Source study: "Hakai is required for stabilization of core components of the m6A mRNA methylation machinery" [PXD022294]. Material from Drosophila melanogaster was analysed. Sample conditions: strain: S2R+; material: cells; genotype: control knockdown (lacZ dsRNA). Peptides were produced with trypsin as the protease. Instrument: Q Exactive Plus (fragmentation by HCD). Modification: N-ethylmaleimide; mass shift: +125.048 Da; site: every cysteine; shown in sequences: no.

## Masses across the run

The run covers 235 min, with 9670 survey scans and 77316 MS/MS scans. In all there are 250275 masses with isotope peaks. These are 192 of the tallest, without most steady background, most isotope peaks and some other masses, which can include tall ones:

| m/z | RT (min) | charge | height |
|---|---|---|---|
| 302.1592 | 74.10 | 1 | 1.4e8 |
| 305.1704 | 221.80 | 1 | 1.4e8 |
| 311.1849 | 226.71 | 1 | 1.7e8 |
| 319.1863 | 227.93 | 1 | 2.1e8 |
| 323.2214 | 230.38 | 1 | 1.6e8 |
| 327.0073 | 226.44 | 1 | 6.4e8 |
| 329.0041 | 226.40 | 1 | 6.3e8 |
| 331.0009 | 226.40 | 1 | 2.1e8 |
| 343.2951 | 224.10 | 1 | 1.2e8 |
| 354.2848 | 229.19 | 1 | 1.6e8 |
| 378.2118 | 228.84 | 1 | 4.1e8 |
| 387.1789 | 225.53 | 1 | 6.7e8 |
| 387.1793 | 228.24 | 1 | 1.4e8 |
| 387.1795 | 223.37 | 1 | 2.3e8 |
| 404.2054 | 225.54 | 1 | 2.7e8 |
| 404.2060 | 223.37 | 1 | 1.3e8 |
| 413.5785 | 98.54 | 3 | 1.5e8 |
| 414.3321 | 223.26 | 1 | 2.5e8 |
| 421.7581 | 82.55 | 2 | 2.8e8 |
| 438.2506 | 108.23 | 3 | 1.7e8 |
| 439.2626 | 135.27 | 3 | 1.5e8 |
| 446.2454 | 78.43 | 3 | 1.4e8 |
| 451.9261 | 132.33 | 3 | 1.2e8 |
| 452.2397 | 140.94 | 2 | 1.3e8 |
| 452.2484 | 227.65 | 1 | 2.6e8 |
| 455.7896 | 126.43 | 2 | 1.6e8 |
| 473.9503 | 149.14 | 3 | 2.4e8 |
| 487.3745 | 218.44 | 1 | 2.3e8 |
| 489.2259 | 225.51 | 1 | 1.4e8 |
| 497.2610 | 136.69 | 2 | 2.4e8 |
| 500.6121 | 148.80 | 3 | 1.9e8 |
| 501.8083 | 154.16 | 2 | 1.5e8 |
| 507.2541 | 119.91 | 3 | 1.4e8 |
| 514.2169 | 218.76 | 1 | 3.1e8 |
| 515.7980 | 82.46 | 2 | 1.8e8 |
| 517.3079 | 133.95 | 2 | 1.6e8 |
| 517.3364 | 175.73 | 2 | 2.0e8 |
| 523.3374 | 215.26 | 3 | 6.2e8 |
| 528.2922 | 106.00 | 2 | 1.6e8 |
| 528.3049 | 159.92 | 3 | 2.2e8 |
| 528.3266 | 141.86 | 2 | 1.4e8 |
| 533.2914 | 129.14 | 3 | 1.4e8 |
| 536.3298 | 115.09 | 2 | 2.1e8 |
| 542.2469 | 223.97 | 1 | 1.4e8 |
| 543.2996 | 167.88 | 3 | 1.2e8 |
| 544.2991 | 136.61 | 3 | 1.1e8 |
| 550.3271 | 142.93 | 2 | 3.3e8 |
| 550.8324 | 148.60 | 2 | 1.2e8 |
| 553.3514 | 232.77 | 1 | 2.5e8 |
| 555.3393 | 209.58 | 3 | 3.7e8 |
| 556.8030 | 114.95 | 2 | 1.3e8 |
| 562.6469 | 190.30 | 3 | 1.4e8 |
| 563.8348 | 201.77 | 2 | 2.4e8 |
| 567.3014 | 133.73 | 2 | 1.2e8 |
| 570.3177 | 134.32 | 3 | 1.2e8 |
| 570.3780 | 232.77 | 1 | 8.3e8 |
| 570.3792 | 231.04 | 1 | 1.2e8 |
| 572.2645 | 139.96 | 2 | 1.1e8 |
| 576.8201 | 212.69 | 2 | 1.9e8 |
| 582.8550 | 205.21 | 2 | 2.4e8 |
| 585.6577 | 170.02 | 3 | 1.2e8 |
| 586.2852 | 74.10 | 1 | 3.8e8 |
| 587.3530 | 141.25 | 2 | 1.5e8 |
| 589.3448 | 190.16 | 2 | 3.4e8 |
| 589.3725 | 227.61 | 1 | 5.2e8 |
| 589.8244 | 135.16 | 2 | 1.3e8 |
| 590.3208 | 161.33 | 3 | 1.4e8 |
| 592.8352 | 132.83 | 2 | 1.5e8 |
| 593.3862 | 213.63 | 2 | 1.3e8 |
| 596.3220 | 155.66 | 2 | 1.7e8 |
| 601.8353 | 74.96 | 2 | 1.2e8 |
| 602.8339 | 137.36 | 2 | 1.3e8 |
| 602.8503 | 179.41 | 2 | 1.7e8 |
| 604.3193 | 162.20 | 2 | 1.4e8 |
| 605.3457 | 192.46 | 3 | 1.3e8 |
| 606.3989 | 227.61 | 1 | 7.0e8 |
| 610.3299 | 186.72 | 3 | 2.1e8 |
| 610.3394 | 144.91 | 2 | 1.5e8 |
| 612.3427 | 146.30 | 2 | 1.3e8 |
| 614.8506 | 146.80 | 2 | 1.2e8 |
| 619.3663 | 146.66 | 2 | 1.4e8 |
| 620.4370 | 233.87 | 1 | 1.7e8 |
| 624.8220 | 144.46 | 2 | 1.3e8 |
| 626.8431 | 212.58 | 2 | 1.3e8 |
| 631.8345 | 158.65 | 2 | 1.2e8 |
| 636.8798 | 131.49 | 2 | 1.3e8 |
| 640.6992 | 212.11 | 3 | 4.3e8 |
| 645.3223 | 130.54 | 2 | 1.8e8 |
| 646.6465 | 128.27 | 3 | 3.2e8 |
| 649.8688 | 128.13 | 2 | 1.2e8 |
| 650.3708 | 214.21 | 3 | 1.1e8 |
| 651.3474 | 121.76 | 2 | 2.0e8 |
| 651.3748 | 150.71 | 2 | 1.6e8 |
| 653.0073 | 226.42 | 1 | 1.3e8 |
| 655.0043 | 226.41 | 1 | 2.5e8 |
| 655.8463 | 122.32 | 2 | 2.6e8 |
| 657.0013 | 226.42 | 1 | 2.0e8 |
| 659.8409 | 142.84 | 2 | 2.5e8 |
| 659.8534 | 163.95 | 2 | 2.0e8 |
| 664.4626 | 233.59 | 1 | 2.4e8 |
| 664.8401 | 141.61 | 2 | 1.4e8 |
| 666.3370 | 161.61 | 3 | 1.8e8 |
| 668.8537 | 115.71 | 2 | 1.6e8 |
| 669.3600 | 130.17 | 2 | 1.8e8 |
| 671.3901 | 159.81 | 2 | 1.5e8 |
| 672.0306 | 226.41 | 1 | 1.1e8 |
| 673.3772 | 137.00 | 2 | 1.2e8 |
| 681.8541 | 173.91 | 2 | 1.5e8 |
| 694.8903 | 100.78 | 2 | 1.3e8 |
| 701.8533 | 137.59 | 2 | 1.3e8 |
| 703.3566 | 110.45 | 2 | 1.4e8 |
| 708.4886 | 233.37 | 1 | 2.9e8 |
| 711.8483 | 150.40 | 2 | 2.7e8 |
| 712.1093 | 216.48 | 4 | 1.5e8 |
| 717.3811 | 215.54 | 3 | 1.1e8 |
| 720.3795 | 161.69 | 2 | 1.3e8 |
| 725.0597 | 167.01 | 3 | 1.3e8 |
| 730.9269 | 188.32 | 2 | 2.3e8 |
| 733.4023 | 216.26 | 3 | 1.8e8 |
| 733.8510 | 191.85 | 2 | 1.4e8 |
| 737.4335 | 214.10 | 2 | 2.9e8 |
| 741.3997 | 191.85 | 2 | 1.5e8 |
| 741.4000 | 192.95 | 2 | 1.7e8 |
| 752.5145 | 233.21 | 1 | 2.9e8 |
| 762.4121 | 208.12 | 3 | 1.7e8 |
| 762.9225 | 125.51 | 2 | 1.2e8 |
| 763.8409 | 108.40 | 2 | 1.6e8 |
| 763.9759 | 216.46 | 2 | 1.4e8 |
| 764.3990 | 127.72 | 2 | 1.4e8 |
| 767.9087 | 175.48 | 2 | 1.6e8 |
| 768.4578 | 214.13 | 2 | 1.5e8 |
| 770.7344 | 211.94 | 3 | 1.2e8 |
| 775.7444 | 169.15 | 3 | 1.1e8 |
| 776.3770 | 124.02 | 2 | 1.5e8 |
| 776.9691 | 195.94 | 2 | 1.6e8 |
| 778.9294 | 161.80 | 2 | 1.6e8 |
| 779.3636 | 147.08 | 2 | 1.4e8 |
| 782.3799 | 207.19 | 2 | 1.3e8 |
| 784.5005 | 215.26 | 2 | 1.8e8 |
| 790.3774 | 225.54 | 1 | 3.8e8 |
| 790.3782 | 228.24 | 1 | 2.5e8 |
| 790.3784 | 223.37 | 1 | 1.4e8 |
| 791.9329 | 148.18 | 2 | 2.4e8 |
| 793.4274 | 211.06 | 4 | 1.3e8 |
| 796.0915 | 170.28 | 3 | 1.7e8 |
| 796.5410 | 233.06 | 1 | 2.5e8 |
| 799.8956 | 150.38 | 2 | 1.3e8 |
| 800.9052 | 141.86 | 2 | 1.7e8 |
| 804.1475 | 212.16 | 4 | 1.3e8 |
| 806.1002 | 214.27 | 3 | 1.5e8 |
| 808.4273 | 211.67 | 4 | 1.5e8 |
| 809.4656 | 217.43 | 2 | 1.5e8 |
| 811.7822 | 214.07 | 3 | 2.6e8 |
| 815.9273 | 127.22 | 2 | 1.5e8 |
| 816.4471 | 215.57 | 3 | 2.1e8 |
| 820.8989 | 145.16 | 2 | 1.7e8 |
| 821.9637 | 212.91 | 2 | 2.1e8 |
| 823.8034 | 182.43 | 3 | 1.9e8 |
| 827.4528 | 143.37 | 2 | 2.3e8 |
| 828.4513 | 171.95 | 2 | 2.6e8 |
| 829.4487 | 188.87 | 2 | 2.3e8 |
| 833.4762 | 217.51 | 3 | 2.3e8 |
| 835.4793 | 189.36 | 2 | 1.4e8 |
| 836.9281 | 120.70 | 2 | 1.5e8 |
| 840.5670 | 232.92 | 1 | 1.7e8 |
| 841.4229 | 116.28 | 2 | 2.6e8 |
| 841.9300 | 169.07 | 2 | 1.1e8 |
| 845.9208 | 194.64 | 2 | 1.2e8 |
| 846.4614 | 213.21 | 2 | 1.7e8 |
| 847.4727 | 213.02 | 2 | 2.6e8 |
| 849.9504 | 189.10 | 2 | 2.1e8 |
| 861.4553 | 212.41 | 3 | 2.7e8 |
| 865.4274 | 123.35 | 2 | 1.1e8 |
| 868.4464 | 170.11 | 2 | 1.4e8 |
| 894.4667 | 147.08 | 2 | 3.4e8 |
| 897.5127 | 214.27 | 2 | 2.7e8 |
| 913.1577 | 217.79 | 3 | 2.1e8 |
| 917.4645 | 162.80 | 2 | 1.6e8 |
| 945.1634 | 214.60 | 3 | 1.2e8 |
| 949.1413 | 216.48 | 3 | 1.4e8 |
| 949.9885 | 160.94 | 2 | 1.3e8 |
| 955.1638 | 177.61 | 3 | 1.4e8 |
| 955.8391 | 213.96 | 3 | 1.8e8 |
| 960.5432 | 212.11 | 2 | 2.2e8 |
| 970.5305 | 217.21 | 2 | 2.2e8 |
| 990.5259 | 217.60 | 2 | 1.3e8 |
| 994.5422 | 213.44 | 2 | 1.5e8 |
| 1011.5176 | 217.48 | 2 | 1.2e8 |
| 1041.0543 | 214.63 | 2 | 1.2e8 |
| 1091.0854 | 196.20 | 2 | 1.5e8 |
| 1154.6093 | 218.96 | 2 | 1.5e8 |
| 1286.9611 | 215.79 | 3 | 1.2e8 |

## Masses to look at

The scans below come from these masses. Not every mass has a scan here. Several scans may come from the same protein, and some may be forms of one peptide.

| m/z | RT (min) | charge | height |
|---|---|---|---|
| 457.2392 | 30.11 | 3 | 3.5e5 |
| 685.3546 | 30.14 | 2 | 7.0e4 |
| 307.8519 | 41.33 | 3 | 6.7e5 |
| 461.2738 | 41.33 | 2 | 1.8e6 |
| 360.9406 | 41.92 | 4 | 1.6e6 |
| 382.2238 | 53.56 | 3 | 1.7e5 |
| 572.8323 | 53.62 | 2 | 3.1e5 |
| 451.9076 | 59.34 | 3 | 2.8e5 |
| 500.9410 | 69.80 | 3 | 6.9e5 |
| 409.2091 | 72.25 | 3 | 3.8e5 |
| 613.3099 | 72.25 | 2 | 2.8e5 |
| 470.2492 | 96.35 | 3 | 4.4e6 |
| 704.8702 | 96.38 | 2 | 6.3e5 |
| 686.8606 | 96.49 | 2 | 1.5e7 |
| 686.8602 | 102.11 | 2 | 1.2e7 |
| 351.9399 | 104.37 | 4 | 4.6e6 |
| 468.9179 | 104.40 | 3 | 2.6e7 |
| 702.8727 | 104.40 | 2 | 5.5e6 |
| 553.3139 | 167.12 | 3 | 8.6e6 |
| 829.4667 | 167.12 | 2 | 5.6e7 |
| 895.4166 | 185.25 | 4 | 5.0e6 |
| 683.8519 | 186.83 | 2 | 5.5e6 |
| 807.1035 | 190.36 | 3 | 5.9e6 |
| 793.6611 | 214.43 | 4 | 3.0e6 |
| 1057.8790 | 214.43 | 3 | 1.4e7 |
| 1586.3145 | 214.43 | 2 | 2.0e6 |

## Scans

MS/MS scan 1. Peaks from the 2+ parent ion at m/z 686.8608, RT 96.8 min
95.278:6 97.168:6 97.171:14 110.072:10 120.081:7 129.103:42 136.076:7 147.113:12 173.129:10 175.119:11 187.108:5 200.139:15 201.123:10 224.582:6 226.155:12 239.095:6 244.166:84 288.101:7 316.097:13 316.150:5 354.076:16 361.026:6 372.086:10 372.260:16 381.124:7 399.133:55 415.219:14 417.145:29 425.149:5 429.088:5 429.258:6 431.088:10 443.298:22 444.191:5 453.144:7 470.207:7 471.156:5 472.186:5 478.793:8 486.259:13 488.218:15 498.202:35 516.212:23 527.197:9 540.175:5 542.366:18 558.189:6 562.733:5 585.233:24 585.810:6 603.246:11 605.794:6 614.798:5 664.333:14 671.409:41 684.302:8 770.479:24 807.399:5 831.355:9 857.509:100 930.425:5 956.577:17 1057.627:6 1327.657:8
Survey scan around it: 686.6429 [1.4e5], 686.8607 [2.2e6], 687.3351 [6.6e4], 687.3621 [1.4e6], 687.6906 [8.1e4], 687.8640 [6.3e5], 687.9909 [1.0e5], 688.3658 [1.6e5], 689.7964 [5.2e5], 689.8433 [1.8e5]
Ions assigned:
129.103	y1-H2O
147.113	y1
173.129	TV-CO internal
187.108	VS internal
200.139	AK internal
201.123	TV internal
226.155	y2-H2O
244.166	y2
288.101	a2
316.097	b2
316.150	SVE internal
372.260	y3
399.133	b3-H2O
415.219	VSVE internal
417.145	b3
429.258	y8^2
443.298	y4
478.793	y9^2
488.218	a4
498.202	b4-H2O
516.212	b4
542.366	y5
585.233	b5-H2O
603.246	b5
671.409	y6
684.302	b6-H2O
770.479	y7
831.355	b7
857.509	y8
930.425	b8
956.577	y9
1057.627	y10
Peptide call: CSTVSVEVAKPK (99%)
Source protein: Dodeca-satellite-binding protein 1, isoform A (Dp1, Q7KN75)

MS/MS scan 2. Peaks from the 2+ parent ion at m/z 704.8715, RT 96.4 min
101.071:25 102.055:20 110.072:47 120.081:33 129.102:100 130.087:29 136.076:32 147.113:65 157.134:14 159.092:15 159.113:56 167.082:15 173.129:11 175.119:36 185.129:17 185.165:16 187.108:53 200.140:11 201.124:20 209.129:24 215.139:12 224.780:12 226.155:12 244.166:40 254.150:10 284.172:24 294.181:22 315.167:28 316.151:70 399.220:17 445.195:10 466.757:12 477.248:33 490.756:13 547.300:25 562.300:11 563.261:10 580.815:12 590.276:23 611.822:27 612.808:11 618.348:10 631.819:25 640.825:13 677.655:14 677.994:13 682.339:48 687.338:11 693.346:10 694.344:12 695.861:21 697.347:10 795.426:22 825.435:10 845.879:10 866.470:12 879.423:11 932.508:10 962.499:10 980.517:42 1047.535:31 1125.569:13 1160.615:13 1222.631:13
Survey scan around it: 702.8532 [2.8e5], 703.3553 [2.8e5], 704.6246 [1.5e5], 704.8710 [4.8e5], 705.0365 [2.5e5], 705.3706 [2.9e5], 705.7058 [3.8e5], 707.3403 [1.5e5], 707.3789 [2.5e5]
Ions assigned:
102.055	immonium E
110.072	immonium H
129.102	y1-H2O
130.087	y1-NH3
147.113	y1
159.092	immonium W
159.113	a2
187.108	b2
284.172	y2
316.151	b3
490.756	y8^2
547.300	y9^2
611.822	y10^2
631.819	b11^2
695.861	precursor-H2O^2
795.426	y6
866.470	y7
1125.569	b10
1222.631	y10
Peptide call: SVEINAAHW(+3.99)IHK (85%)
Source protein: Dodeca-satellite-binding protein 1, isoform A (Dp1, Q7KN75)

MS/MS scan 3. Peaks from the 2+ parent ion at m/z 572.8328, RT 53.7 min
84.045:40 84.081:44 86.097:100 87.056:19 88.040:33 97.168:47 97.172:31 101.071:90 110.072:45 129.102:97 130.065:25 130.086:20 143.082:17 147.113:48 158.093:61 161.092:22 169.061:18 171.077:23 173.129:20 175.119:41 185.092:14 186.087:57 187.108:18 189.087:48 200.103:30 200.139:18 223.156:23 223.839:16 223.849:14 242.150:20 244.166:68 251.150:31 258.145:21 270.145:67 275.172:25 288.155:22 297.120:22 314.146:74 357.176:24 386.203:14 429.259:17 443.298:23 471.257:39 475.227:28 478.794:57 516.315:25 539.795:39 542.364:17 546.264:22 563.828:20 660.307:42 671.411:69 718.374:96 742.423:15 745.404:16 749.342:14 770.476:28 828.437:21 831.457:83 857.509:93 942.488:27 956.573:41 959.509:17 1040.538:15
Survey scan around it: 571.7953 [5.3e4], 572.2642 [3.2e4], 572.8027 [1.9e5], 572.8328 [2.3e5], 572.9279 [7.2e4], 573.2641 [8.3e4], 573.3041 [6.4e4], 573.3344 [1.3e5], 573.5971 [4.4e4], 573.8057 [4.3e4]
Relative to scan 1, this peptide measures about 228.06 Da lighter. Recurring here: that scan's y4, y5, y6, y7, y8, y8^2, y9 and y9^2. Shifted by that mass: scan 1's b3 to 189.087 (b2 here), b4 to 288.155 (b3 here).
Ions assigned:
84.045	immonium E-H2O
84.081	immonium K-NH3
129.102	y1-H2O
130.086	y1-NH3
147.113	y1
161.092	a2
171.077	b2-H2O
189.087	b2
244.166	y2
270.145	b3-H2O
288.155	b3
357.176	b4-H2O
429.259	y8^2
443.298	y4
478.794	y9^2
542.364	y5
563.828	precursor-H2O^2
671.411	y6
770.476	y7
857.509	y8
956.573	y9
Peptide call: STVSVEVAKPK (99%)
Source protein: Dodeca-satellite-binding protein 1, isoform A (Dp1, Q7KN75)

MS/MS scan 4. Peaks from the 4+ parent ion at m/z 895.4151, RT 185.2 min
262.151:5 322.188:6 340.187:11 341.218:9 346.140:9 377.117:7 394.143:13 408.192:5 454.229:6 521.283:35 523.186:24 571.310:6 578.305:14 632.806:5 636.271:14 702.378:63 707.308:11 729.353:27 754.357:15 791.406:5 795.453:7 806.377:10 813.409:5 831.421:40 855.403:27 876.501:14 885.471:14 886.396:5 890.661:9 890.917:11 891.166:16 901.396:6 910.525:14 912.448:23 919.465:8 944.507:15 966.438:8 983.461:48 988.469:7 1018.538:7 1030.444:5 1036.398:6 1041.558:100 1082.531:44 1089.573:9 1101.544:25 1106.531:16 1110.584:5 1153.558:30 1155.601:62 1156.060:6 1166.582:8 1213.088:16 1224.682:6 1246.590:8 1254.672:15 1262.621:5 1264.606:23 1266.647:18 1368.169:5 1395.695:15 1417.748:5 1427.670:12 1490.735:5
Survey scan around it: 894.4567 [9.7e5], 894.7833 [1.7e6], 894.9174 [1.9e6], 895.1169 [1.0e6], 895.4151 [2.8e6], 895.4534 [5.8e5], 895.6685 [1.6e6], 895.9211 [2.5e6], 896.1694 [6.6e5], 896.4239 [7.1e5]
Ions assigned:
729.353	y6
890.661	precursor-H2O^4
890.917	precursor-NH3^4
891.166	precursor-NH3^4 13C
901.396	y8
912.448	y23^3
988.469	y24^3
1030.444	y9
1036.398	b8-H2O
1106.531	y18^2
1156.060	y19^2
1213.088	y20^2
1262.621	y21^2
1368.169	y23^2
Peptide call: QLEEDCPNVNVNCLEDKIKLEGDPENVDR at M+1 (90%)
Source protein: Dodeca-satellite-binding protein 1, isoform A (Dp1, Q7KN75)

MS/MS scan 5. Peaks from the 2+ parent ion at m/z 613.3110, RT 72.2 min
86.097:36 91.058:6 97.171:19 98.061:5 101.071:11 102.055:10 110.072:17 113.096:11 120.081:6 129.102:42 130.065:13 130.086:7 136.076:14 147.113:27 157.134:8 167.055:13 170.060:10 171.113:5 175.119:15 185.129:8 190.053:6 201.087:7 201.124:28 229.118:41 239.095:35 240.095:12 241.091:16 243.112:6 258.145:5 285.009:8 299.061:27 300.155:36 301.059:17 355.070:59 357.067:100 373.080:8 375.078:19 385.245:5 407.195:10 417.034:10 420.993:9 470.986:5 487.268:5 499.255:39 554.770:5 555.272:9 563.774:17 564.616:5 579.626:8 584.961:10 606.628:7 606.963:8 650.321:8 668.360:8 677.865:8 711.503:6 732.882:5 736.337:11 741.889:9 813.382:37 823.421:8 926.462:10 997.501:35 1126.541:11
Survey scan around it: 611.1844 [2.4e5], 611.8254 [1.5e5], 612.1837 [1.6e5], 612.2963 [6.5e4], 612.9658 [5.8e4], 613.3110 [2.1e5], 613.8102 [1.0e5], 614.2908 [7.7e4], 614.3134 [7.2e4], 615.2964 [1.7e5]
Ions assigned:
86.097	immonium L/I
102.055	immonium E
129.102	y1-H2O
130.086	y1-NH3
136.076	immonium Y
147.113	y1
201.124	a2
229.118	b2
258.145	y2-H2O
300.155	b3
407.195	y3
499.255	y8^2
554.770	y9-H2O^2
563.774	y9^2
650.321	y5
813.382	y6
926.462	y7
997.501	y8
1126.541	y9
Peptide call: VEAIYKDMEK (99%)
Source protein: Dodeca-satellite-binding protein 1, isoform A (Dp1, Q7KN75)

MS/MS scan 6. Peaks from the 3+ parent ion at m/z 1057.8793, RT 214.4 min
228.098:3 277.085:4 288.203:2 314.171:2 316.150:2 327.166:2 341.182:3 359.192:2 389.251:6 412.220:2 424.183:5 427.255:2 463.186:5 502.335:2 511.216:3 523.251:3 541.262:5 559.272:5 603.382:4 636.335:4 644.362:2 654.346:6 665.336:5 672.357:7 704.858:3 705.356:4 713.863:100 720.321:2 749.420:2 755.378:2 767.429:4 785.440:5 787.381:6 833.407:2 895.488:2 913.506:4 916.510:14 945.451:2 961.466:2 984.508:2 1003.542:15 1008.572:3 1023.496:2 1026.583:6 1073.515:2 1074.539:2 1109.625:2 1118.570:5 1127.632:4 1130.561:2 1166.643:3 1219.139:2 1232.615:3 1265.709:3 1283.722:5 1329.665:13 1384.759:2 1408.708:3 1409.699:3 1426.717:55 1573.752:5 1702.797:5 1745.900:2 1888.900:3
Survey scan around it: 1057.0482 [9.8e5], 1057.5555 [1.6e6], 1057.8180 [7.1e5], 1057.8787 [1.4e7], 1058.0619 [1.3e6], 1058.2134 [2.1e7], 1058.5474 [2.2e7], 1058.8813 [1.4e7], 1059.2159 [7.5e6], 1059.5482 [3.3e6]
Ions assigned:
228.098	b3-H2O
277.085	EM(+15.99) internal
288.203	y2
314.171	IAE internal
316.150	SVE internal
341.182	b4-H2O
359.192	b4
389.251	y3
412.220	b5-H2O
424.183	PPND internal
427.255	IAEI internal
463.186	SVEM(+15.99) internal
502.335	y4
511.216	PPNDS internal
541.262	b6-H2O
559.272	b6
603.382	y5
644.362	a7
654.346	b7-H2O
665.336	y12^2
672.357	b7
704.858	y13-H2O^2
705.356	y13-NH3^2
713.863	y13^2
755.378	y14-CH4SO^2
767.429	b8-H2O
785.440	b8
787.381	y14^2
895.488	b9-H2O
913.506	b9
916.510	y8
1003.542	y9
1008.572	b10-H2O
1026.583	b10
1073.515	y20^2
1109.625	b11-H2O
1118.570	y10
1127.632	b11
1166.643	b12-H2O
1232.615	y11
1265.709	b13-H2O
1283.722	b13
1329.665	y12
1408.708	y13-H2O
1409.699	y13-NH3
1426.717	y13
1573.752	y14
1702.797	y15
1745.900	b17
1888.900	y17
Peptide call: GSTIAEILQLTGVSVEM(+15.99)PPNDSPSETITLR (99%)
Source protein: Dodeca-satellite-binding protein 1, isoform A (Dp1, Q7KN75)

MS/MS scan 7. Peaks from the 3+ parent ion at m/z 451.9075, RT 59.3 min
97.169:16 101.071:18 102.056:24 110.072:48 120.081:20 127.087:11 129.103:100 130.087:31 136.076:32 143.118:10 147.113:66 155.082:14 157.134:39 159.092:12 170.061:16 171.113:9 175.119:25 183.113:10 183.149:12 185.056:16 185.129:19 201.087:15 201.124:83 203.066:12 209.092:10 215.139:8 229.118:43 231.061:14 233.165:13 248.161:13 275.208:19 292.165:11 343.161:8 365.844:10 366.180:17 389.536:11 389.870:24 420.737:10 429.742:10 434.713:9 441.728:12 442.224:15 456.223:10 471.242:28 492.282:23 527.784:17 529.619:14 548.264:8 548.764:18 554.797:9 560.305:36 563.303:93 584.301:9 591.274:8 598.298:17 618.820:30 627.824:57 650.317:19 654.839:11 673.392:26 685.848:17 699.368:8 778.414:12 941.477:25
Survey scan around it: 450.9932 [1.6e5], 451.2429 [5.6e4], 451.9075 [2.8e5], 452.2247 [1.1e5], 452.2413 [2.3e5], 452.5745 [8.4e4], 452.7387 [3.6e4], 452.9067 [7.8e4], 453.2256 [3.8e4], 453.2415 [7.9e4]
Against scan 5, this peptide measures about 128.09 Da heavier. Recurring here: that scan's b2 and y1. Moved by the same mass, divided by the ion's charge: scan 5's y5 to 778.414 (y6 here), y6 to 941.477 (y7 here), y8^2 to 563.303 (y9^2 here), y9^2 to 627.824 (y10^2 here).
Ions assigned:
102.056	immonium E
129.103	y1-H2O
130.087	y1-NH3
136.076	immonium Y
147.113	y1
201.124	a2
229.118	b2
275.208	y2
471.242	y7^2
527.784	y8^2
563.303	y9^2
618.820	y10-H2O^2
627.824	y10^2
650.317	y5
778.414	y6
941.477	y7
Peptide call: VEAIYKDMEKK (99%)
Source protein: Dodeca-satellite-binding protein 1, isoform A (Dp1, Q7KN75)

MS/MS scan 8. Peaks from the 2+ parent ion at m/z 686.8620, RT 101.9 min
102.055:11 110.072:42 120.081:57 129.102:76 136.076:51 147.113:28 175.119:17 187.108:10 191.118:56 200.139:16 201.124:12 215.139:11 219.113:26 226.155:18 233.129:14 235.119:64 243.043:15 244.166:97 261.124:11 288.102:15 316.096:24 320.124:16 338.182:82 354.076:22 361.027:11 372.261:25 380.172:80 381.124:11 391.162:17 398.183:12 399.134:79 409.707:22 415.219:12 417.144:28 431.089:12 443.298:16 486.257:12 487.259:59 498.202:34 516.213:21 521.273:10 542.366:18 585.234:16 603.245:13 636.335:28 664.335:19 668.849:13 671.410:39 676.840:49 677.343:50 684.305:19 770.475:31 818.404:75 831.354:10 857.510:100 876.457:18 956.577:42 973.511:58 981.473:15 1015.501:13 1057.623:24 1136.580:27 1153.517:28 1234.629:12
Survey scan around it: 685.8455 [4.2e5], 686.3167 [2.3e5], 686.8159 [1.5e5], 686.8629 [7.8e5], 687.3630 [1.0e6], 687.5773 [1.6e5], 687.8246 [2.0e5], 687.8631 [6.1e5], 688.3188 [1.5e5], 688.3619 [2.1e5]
The same precursor as scan 1, but 5 min later. Shared peaks include scan 1's y3, y4, y5, y6, y7, y8, y9 and y10.
Ions assigned:
102.055	immonium E
129.102	y1-H2O
147.113	y1
226.155	y2-H2O
244.166	y2
288.102	a2
316.096	b2
372.261	y3
399.134	b3-H2O
415.219	VSVE internal
417.144	b3
443.298	y4
498.202	b4-H2O
516.213	b4
542.366	y5
585.234	b5-H2O
603.245	b5
671.410	y6
684.305	b6-H2O
770.475	y7
831.354	b7
857.510	y8
956.577	y9
1057.623	y10
Peptide call: CSTVSVEVAKPK (99%)
Source protein: Dodeca-satellite-binding protein 1, isoform A (Dp1, Q7KN75)

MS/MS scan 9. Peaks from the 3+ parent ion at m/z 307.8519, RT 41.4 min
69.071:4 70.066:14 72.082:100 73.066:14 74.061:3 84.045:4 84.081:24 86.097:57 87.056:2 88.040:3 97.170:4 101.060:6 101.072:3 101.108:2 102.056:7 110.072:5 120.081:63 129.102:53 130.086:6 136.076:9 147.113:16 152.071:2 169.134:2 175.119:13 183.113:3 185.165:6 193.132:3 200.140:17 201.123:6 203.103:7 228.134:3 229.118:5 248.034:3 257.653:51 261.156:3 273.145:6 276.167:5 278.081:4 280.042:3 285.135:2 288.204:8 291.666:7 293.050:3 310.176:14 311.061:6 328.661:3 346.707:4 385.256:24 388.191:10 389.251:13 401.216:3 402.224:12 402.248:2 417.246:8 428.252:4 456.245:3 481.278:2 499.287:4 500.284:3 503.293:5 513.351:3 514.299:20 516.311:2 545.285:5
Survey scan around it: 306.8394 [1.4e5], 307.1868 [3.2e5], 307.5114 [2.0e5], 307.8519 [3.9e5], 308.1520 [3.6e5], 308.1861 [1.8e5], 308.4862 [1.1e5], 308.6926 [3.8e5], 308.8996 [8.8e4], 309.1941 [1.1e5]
Ions assigned:
72.082	immonium V
74.061	y1^2
84.045	immonium E-H2O
84.081	immonium K-NH3
86.097	immonium L/I
101.108	immonium K
102.056	immonium E
129.102	y1-H2O
130.086	y1-NH3
136.076	immonium Y
147.113	y1
183.113	b2-NH3
200.140	b2
310.176	y2
417.246	y7-NH3^2
428.252	b4
481.278	b5-H2O
499.287	b5
Peptide call: AKVEAIYK (95%)
Source protein: Dodeca-satellite-binding protein 1, isoform A (Dp1, Q7KN75)

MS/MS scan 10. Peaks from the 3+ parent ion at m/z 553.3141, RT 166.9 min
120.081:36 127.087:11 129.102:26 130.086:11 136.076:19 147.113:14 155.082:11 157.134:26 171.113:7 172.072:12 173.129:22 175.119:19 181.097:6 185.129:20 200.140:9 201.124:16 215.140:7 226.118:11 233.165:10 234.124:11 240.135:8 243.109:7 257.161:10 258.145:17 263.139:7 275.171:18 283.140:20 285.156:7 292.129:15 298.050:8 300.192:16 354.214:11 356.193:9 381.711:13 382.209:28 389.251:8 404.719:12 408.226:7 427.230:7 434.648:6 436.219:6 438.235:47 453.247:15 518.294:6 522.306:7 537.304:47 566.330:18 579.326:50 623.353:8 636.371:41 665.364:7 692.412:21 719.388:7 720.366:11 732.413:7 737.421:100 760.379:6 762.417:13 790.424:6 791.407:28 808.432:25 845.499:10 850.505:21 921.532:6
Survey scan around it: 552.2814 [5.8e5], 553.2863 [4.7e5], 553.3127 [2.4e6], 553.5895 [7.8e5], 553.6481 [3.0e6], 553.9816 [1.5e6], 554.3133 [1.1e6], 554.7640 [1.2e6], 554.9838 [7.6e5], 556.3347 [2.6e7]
Ions assigned:
127.087	a2
129.102	y1-H2O
130.086	y1-NH3
136.076	immonium Y
147.113	y1
155.082	b2
157.134	AL-CO internal
171.113	VA internal
172.072	GN internal
173.129	TV-CO internal
185.129	AL internal
201.124	TV internal
215.140	LT internal
226.118	PQ internal
243.109	GNA internal
257.161	y2-H2O
258.145	y2-NH3
263.139	VY internal
275.171	y2
283.140	b3
285.156	LGN internal
292.129	YQ internal
300.192	TVV internal
354.214	a4
356.193	ALGN internal
382.209	b4
436.219	b5-NH3
438.235	y3
453.247	b5
518.294	y9^2
537.304	y4
566.330	b6
623.353	b7
636.371	y5
719.388	b8-H2O
720.366	b8-NH3
737.421	y6
790.424	b9-H2O
791.407	b9-NH3
808.432	b9
850.505	y7
Peptide call: GPQVALGNALTVVYQK (99%)
Source protein: Dodeca-satellite-binding protein 1, isoform A (Dp1, Q7KN75)

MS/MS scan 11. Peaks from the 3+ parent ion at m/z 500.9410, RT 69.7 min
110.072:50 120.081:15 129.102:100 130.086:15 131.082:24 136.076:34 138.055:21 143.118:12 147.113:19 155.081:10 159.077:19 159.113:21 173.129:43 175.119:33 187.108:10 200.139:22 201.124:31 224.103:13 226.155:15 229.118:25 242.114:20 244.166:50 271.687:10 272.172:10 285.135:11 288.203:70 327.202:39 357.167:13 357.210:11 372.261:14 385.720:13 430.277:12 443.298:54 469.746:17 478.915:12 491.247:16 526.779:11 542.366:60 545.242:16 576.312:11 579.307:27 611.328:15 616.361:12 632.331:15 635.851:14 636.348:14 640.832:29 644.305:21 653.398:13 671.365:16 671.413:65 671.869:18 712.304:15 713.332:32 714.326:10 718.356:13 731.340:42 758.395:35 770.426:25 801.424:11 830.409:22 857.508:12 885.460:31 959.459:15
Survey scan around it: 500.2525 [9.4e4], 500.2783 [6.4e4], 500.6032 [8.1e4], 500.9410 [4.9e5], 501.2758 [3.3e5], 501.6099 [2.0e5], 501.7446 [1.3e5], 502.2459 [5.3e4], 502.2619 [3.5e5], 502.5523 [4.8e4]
Compared with scan 8, this peptide measures about 128.09 Da heavier. The peaks in common include scan 8's y1, y2, y3, y4, y5, y6 and y8. Shifted by that mass: scan 8's b3 to 545.242 (b4 here), b4 to 644.305 (b5 here), b5 to 731.340 (b6 here), b7 to 959.459 (b8 here).
Ions assigned:
129.102	y1-H2O
130.086	y1-NH3
147.113	y1
226.155	y2-H2O
244.166	y2
271.687	y5^2
327.202	y6-H2O^2
357.167	b6-H2O^2
372.261	y3
443.298	y4
542.366	y5
545.242	b4
644.305	b5
653.398	y6-H2O
671.413	y6
713.332	b6-H2O
731.340	b6
830.409	b7
857.508	y8
959.459	b8
Peptide call: KCSTVSVEVAKPK (99%)
Source protein: Dodeca-satellite-binding protein 1, isoform A (Dp1, Q7KN75)

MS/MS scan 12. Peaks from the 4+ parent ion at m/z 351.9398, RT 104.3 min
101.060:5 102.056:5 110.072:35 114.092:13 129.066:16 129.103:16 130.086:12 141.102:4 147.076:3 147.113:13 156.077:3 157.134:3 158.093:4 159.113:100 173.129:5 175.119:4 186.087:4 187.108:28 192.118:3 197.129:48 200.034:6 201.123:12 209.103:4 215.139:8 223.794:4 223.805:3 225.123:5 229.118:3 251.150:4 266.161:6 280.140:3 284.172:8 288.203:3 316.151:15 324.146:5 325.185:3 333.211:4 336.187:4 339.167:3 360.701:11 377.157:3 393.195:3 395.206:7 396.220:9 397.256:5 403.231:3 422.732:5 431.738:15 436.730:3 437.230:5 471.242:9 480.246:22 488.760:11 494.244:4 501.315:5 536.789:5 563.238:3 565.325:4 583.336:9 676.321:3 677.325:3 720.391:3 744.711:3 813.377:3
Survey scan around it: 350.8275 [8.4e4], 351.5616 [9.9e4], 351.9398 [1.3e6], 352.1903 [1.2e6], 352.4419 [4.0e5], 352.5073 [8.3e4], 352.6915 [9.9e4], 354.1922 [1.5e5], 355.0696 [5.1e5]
Compared with scan 2, the neutral mass is about 4.00 Da lighter. Recurring here: scan 2's b2, b3, y1 and y2. Moved by the same mass, divided by the ion's charge: that scan's y8^2 to 488.760.
Ions assigned:
102.056	immonium E
110.072	immonium H
129.103	y1-H2O
130.086	y1-NH3
147.113	y1
158.093	NA-CO internal
159.113	a2
186.087	NA internal
187.108	b2
201.123	VE-CO internal
209.103	AH internal
229.118	VE internal
251.150	IH internal
266.161	y2-H2O
280.140	AAH internal
284.172	y2
316.151	b3
324.146	HW internal
360.701	y5^2
396.220	y6^2
397.256	y3
431.738	y7^2
437.230	HWI internal
480.246	y8-NH3^2
488.760	y8^2
536.789	y9-NH3^2
565.325	y4-H2O
583.336	y4
720.391	y5
Peptide call: SVEINAAHWIHK (99%)
Source protein: Dodeca-satellite-binding protein 1, isoform A (Dp1, Q7KN75)

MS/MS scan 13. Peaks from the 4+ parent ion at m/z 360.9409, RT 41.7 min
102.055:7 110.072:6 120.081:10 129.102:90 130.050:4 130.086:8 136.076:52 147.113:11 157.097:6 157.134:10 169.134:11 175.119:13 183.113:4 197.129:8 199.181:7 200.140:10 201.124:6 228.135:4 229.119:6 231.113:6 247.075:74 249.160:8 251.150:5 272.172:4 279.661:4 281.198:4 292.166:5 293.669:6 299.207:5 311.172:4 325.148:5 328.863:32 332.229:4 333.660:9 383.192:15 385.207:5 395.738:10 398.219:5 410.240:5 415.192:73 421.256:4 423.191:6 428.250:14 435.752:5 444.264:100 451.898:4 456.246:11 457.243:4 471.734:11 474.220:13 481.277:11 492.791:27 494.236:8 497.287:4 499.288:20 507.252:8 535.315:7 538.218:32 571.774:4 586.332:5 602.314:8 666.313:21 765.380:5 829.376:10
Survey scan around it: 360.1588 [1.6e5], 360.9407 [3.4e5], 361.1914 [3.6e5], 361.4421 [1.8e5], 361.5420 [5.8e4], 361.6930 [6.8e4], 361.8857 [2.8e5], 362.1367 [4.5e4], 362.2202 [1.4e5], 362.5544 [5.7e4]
Relative to scan 9, this peptide measures about 519.20 Da heavier. The peaks in common include that scan's b2, b4, b5 and y1. Shifted by that mass, divided by the ion's charge: that scan's y1^2 to 333.660 (y5^2 here), y2 to 829.376 (y6 here).
Ions assigned:
102.055	immonium E
129.102	y1-H2O
130.086	y1-NH3
136.076	immonium Y
147.113	y1
183.113	b2-NH3
200.140	b2
281.198	b3-H2O
299.207	b3
325.148	y5-NH3^2
333.660	y5^2
383.192	y6-CH4SO^2
410.240	b4-H2O
415.192	y6^2
423.191	y3
428.250	b4
457.243	y11^3
471.734	y7^2
474.220	y4-CH4SO
481.277	b5-H2O
499.288	b5
507.252	y8^2
538.218	y4
571.774	y9^2
602.314	y5-CH4SO
666.313	y5
765.380	y6-CH4SO
829.376	y6
Peptide call: AKVEAIYKDM(+15.99)EK (99%)
Source protein: Dodeca-satellite-binding protein 1, isoform A (Dp1, Q7KN75)

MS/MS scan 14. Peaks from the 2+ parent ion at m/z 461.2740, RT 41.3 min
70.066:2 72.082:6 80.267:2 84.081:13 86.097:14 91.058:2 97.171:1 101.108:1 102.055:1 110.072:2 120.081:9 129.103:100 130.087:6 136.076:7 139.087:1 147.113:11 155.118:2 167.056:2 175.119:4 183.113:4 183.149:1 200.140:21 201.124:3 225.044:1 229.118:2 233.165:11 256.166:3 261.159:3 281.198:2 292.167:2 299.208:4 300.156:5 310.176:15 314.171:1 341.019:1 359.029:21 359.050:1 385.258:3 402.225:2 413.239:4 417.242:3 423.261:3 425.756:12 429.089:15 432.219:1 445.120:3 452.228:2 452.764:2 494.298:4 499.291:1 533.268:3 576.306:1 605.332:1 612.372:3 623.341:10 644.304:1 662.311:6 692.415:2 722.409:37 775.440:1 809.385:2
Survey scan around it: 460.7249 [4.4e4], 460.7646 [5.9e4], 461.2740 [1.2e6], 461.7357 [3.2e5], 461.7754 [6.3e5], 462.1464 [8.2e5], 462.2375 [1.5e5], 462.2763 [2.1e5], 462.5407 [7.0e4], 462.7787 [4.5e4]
The same neutral mass as scan 9, at another charge and at about the same time. The peaks in common include scan 9's b2, b5, y1 and y2.
Ions assigned:
72.082	immonium V
84.081	immonium K-NH3
86.097	immonium L/I
101.108	immonium K
102.055	immonium E
129.103	y1-H2O
130.087	y1-NH3
136.076	immonium Y
147.113	y1
183.113	b2-NH3
200.140	b2
201.124	VE-CO internal
229.118	VE internal
281.198	b3-H2O
292.167	y2-H2O
299.208	b3
300.156	VEA internal
310.176	y2
314.171	EAI internal
413.239	VEAI internal
417.242	y7-NH3^2
423.261	y3
425.756	y7^2
452.764	precursor-NH3^2
494.298	y4
499.291	b5
605.332	y5-H2O
612.372	b6
623.341	y5
722.409	y6
775.440	b7
Peptide call: AKVEAIYK (99%)
Source protein: Dodeca-satellite-binding protein 1, isoform A (Dp1, Q7KN75)

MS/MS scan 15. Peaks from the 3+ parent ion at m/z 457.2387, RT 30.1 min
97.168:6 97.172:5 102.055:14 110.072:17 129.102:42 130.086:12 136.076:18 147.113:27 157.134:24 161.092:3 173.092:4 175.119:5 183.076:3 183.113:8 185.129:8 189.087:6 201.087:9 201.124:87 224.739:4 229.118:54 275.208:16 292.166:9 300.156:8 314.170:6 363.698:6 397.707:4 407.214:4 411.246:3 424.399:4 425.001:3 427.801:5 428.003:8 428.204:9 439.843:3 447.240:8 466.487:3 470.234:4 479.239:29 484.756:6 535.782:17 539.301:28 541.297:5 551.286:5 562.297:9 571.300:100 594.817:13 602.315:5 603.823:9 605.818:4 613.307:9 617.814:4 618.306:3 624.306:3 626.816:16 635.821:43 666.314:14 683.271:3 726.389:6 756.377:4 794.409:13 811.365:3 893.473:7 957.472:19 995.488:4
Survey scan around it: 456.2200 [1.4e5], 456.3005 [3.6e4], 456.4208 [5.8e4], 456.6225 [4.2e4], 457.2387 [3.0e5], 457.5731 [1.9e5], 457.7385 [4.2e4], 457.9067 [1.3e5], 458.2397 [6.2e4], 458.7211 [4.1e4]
Against scan 7, this peptide measures about 15.99 Da heavier. Shared peaks include that scan's b2, y1 and y2. Shifted by that mass, divided by the ion's charge: that scan's y5 to 666.314, y6 to 794.409, y7 to 957.472, y7^2 to 479.239, y8^2 to 535.782.
Ions assigned:
102.055	immonium E
129.102	y1-H2O
130.086	y1-NH3
136.076	immonium Y
147.113	y1
157.134	AI-CO internal
173.092	EA-CO internal
183.076	EA-H2O internal
185.129	AI internal
201.087	EA internal
201.124	a2
229.118	b2
275.208	y2
292.166	YK internal
300.156	b3
314.170	EAI internal
397.707	y6^2
447.240	y7-CH4SO^2
470.234	y7-H2O^2
479.239	y7^2
535.782	y8^2
539.301	y9-CH4SO^2
551.286	y4
562.297	y9-H2O^2
571.300	y9^2
602.315	y5-CH4SO
603.823	y10-CH4SO^2
626.816	y10-H2O^2
635.821	y10^2
666.314	y5
794.409	y6
893.473	y7-CH4SO
957.472	y7
Peptide call: VEAIYKDM(+15.99)EKK (99%)
Source protein: Dodeca-satellite-binding protein 1, isoform A (Dp1, Q7KN75)

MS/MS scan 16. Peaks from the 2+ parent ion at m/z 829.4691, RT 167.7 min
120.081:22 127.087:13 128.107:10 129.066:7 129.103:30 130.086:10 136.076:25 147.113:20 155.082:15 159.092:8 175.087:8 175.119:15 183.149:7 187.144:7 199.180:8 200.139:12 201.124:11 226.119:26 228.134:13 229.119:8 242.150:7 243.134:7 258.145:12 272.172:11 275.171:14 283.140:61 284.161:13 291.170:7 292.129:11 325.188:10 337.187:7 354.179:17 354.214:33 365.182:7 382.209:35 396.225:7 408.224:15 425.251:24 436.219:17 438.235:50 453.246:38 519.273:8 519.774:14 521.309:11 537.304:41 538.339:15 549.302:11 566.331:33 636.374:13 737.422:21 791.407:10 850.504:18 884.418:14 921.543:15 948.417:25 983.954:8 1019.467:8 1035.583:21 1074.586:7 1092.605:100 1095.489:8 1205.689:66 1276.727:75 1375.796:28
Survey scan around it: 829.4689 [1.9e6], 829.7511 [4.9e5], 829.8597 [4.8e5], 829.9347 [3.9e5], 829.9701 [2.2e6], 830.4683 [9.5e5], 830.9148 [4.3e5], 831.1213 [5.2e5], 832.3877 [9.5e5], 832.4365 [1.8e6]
The same neutral mass as scan 10, at another charge. The peaks in common include scan 10's b6, y1, y2, y3, y4, y5, y6 and y7.
Ions assigned:
127.087	a2
129.103	y1-H2O
130.086	y1-NH3
136.076	immonium Y
147.113	y1
155.082	b2
200.139	QV-CO internal
201.124	TV internal
226.119	PQ internal
228.134	QV internal
242.150	ALG internal
258.145	y2-NH3
275.171	y2
283.140	b3
292.129	YQ internal
325.188	PQV internal
354.214	a4
365.182	b4-NH3
382.209	b4
396.225	PQVA internal
425.251	a5
436.219	b5-NH3
438.235	y3
453.246	b5
537.304	y4
538.339	a6
549.302	b6-NH3
566.331	b6
636.374	y5
737.422	y6
791.407	b9-NH3
850.504	y7
921.543	y8
1035.583	y9
1074.586	y10-H2O
1092.605	y10
1205.689	y11
1276.727	y12
1375.796	y13
Peptide call: GPQVALGNALTVVYQK (99%)
Source protein: Dodeca-satellite-binding protein 1, isoform A (Dp1, Q7KN75)

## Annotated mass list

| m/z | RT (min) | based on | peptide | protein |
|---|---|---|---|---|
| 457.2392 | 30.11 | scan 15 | VEAIYKDM(+15.99)EKK | Dp1 |
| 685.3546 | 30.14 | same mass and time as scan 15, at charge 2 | VEAIYKDM(+15.99)EKK | Dp1 |
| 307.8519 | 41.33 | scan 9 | AKVEAIYK | Dp1 |
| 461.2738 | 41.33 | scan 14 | AKVEAIYK | Dp1 |
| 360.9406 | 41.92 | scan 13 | AKVEAIYKDM(+15.99)EK | Dp1 |
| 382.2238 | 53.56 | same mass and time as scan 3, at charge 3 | STVSVEVAKPK | Dp1 |
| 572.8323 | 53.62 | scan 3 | STVSVEVAKPK | Dp1 |
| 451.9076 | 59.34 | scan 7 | VEAIYKDMEKK | Dp1 |
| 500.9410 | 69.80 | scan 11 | KCSTVSVEVAKPK | Dp1 |
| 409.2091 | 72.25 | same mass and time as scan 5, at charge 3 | VEAIYKDMEK | Dp1 |
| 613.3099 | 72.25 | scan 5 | VEAIYKDMEK | Dp1 |
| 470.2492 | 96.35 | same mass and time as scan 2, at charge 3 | SVEINAAHW(+3.99)IHK | Dp1 |
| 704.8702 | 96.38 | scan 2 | SVEINAAHW(+3.99)IHK | Dp1 |
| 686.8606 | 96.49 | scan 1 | CSTVSVEVAKPK | Dp1 |
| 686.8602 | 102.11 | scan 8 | CSTVSVEVAKPK | Dp1 |
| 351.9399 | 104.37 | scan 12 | SVEINAAHWIHK | Dp1 |
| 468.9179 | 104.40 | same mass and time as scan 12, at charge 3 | SVEINAAHWIHK | Dp1 |
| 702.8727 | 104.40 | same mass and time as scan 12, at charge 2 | SVEINAAHWIHK | Dp1 |
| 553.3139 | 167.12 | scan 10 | GPQVALGNALTVVYQK | Dp1 |
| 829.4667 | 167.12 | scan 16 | GPQVALGNALTVVYQK | Dp1 |
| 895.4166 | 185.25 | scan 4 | QLEEDCPNVNVNCLEDKIKLEGDPENVDR at M+1 | Dp1 |
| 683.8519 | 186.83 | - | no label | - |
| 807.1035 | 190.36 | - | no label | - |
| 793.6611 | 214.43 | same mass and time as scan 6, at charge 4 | GSTIAEILQLTGVSVEM(+15.99)PPNDSPSETITLR | Dp1 |
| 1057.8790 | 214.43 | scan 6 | GSTIAEILQLTGVSVEM(+15.99)PPNDSPSETITLR | Dp1 |
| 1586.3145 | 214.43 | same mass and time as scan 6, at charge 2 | GSTIAEILQLTGVSVEM(+15.99)PPNDSPSETITLR | Dp1 |

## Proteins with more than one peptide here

- Scans 1, 2, 3, 4, 5, 6, 7, 8, 9, 10, 11, 12, 13, 14, 15 and 16: 11 peptides of Dodeca-satellite-binding protein 1, isoform A (Dp1, Q7KN75). These scans cover residues 300-324, 333-378, 384-395 and 407-435 of its 1301 residues.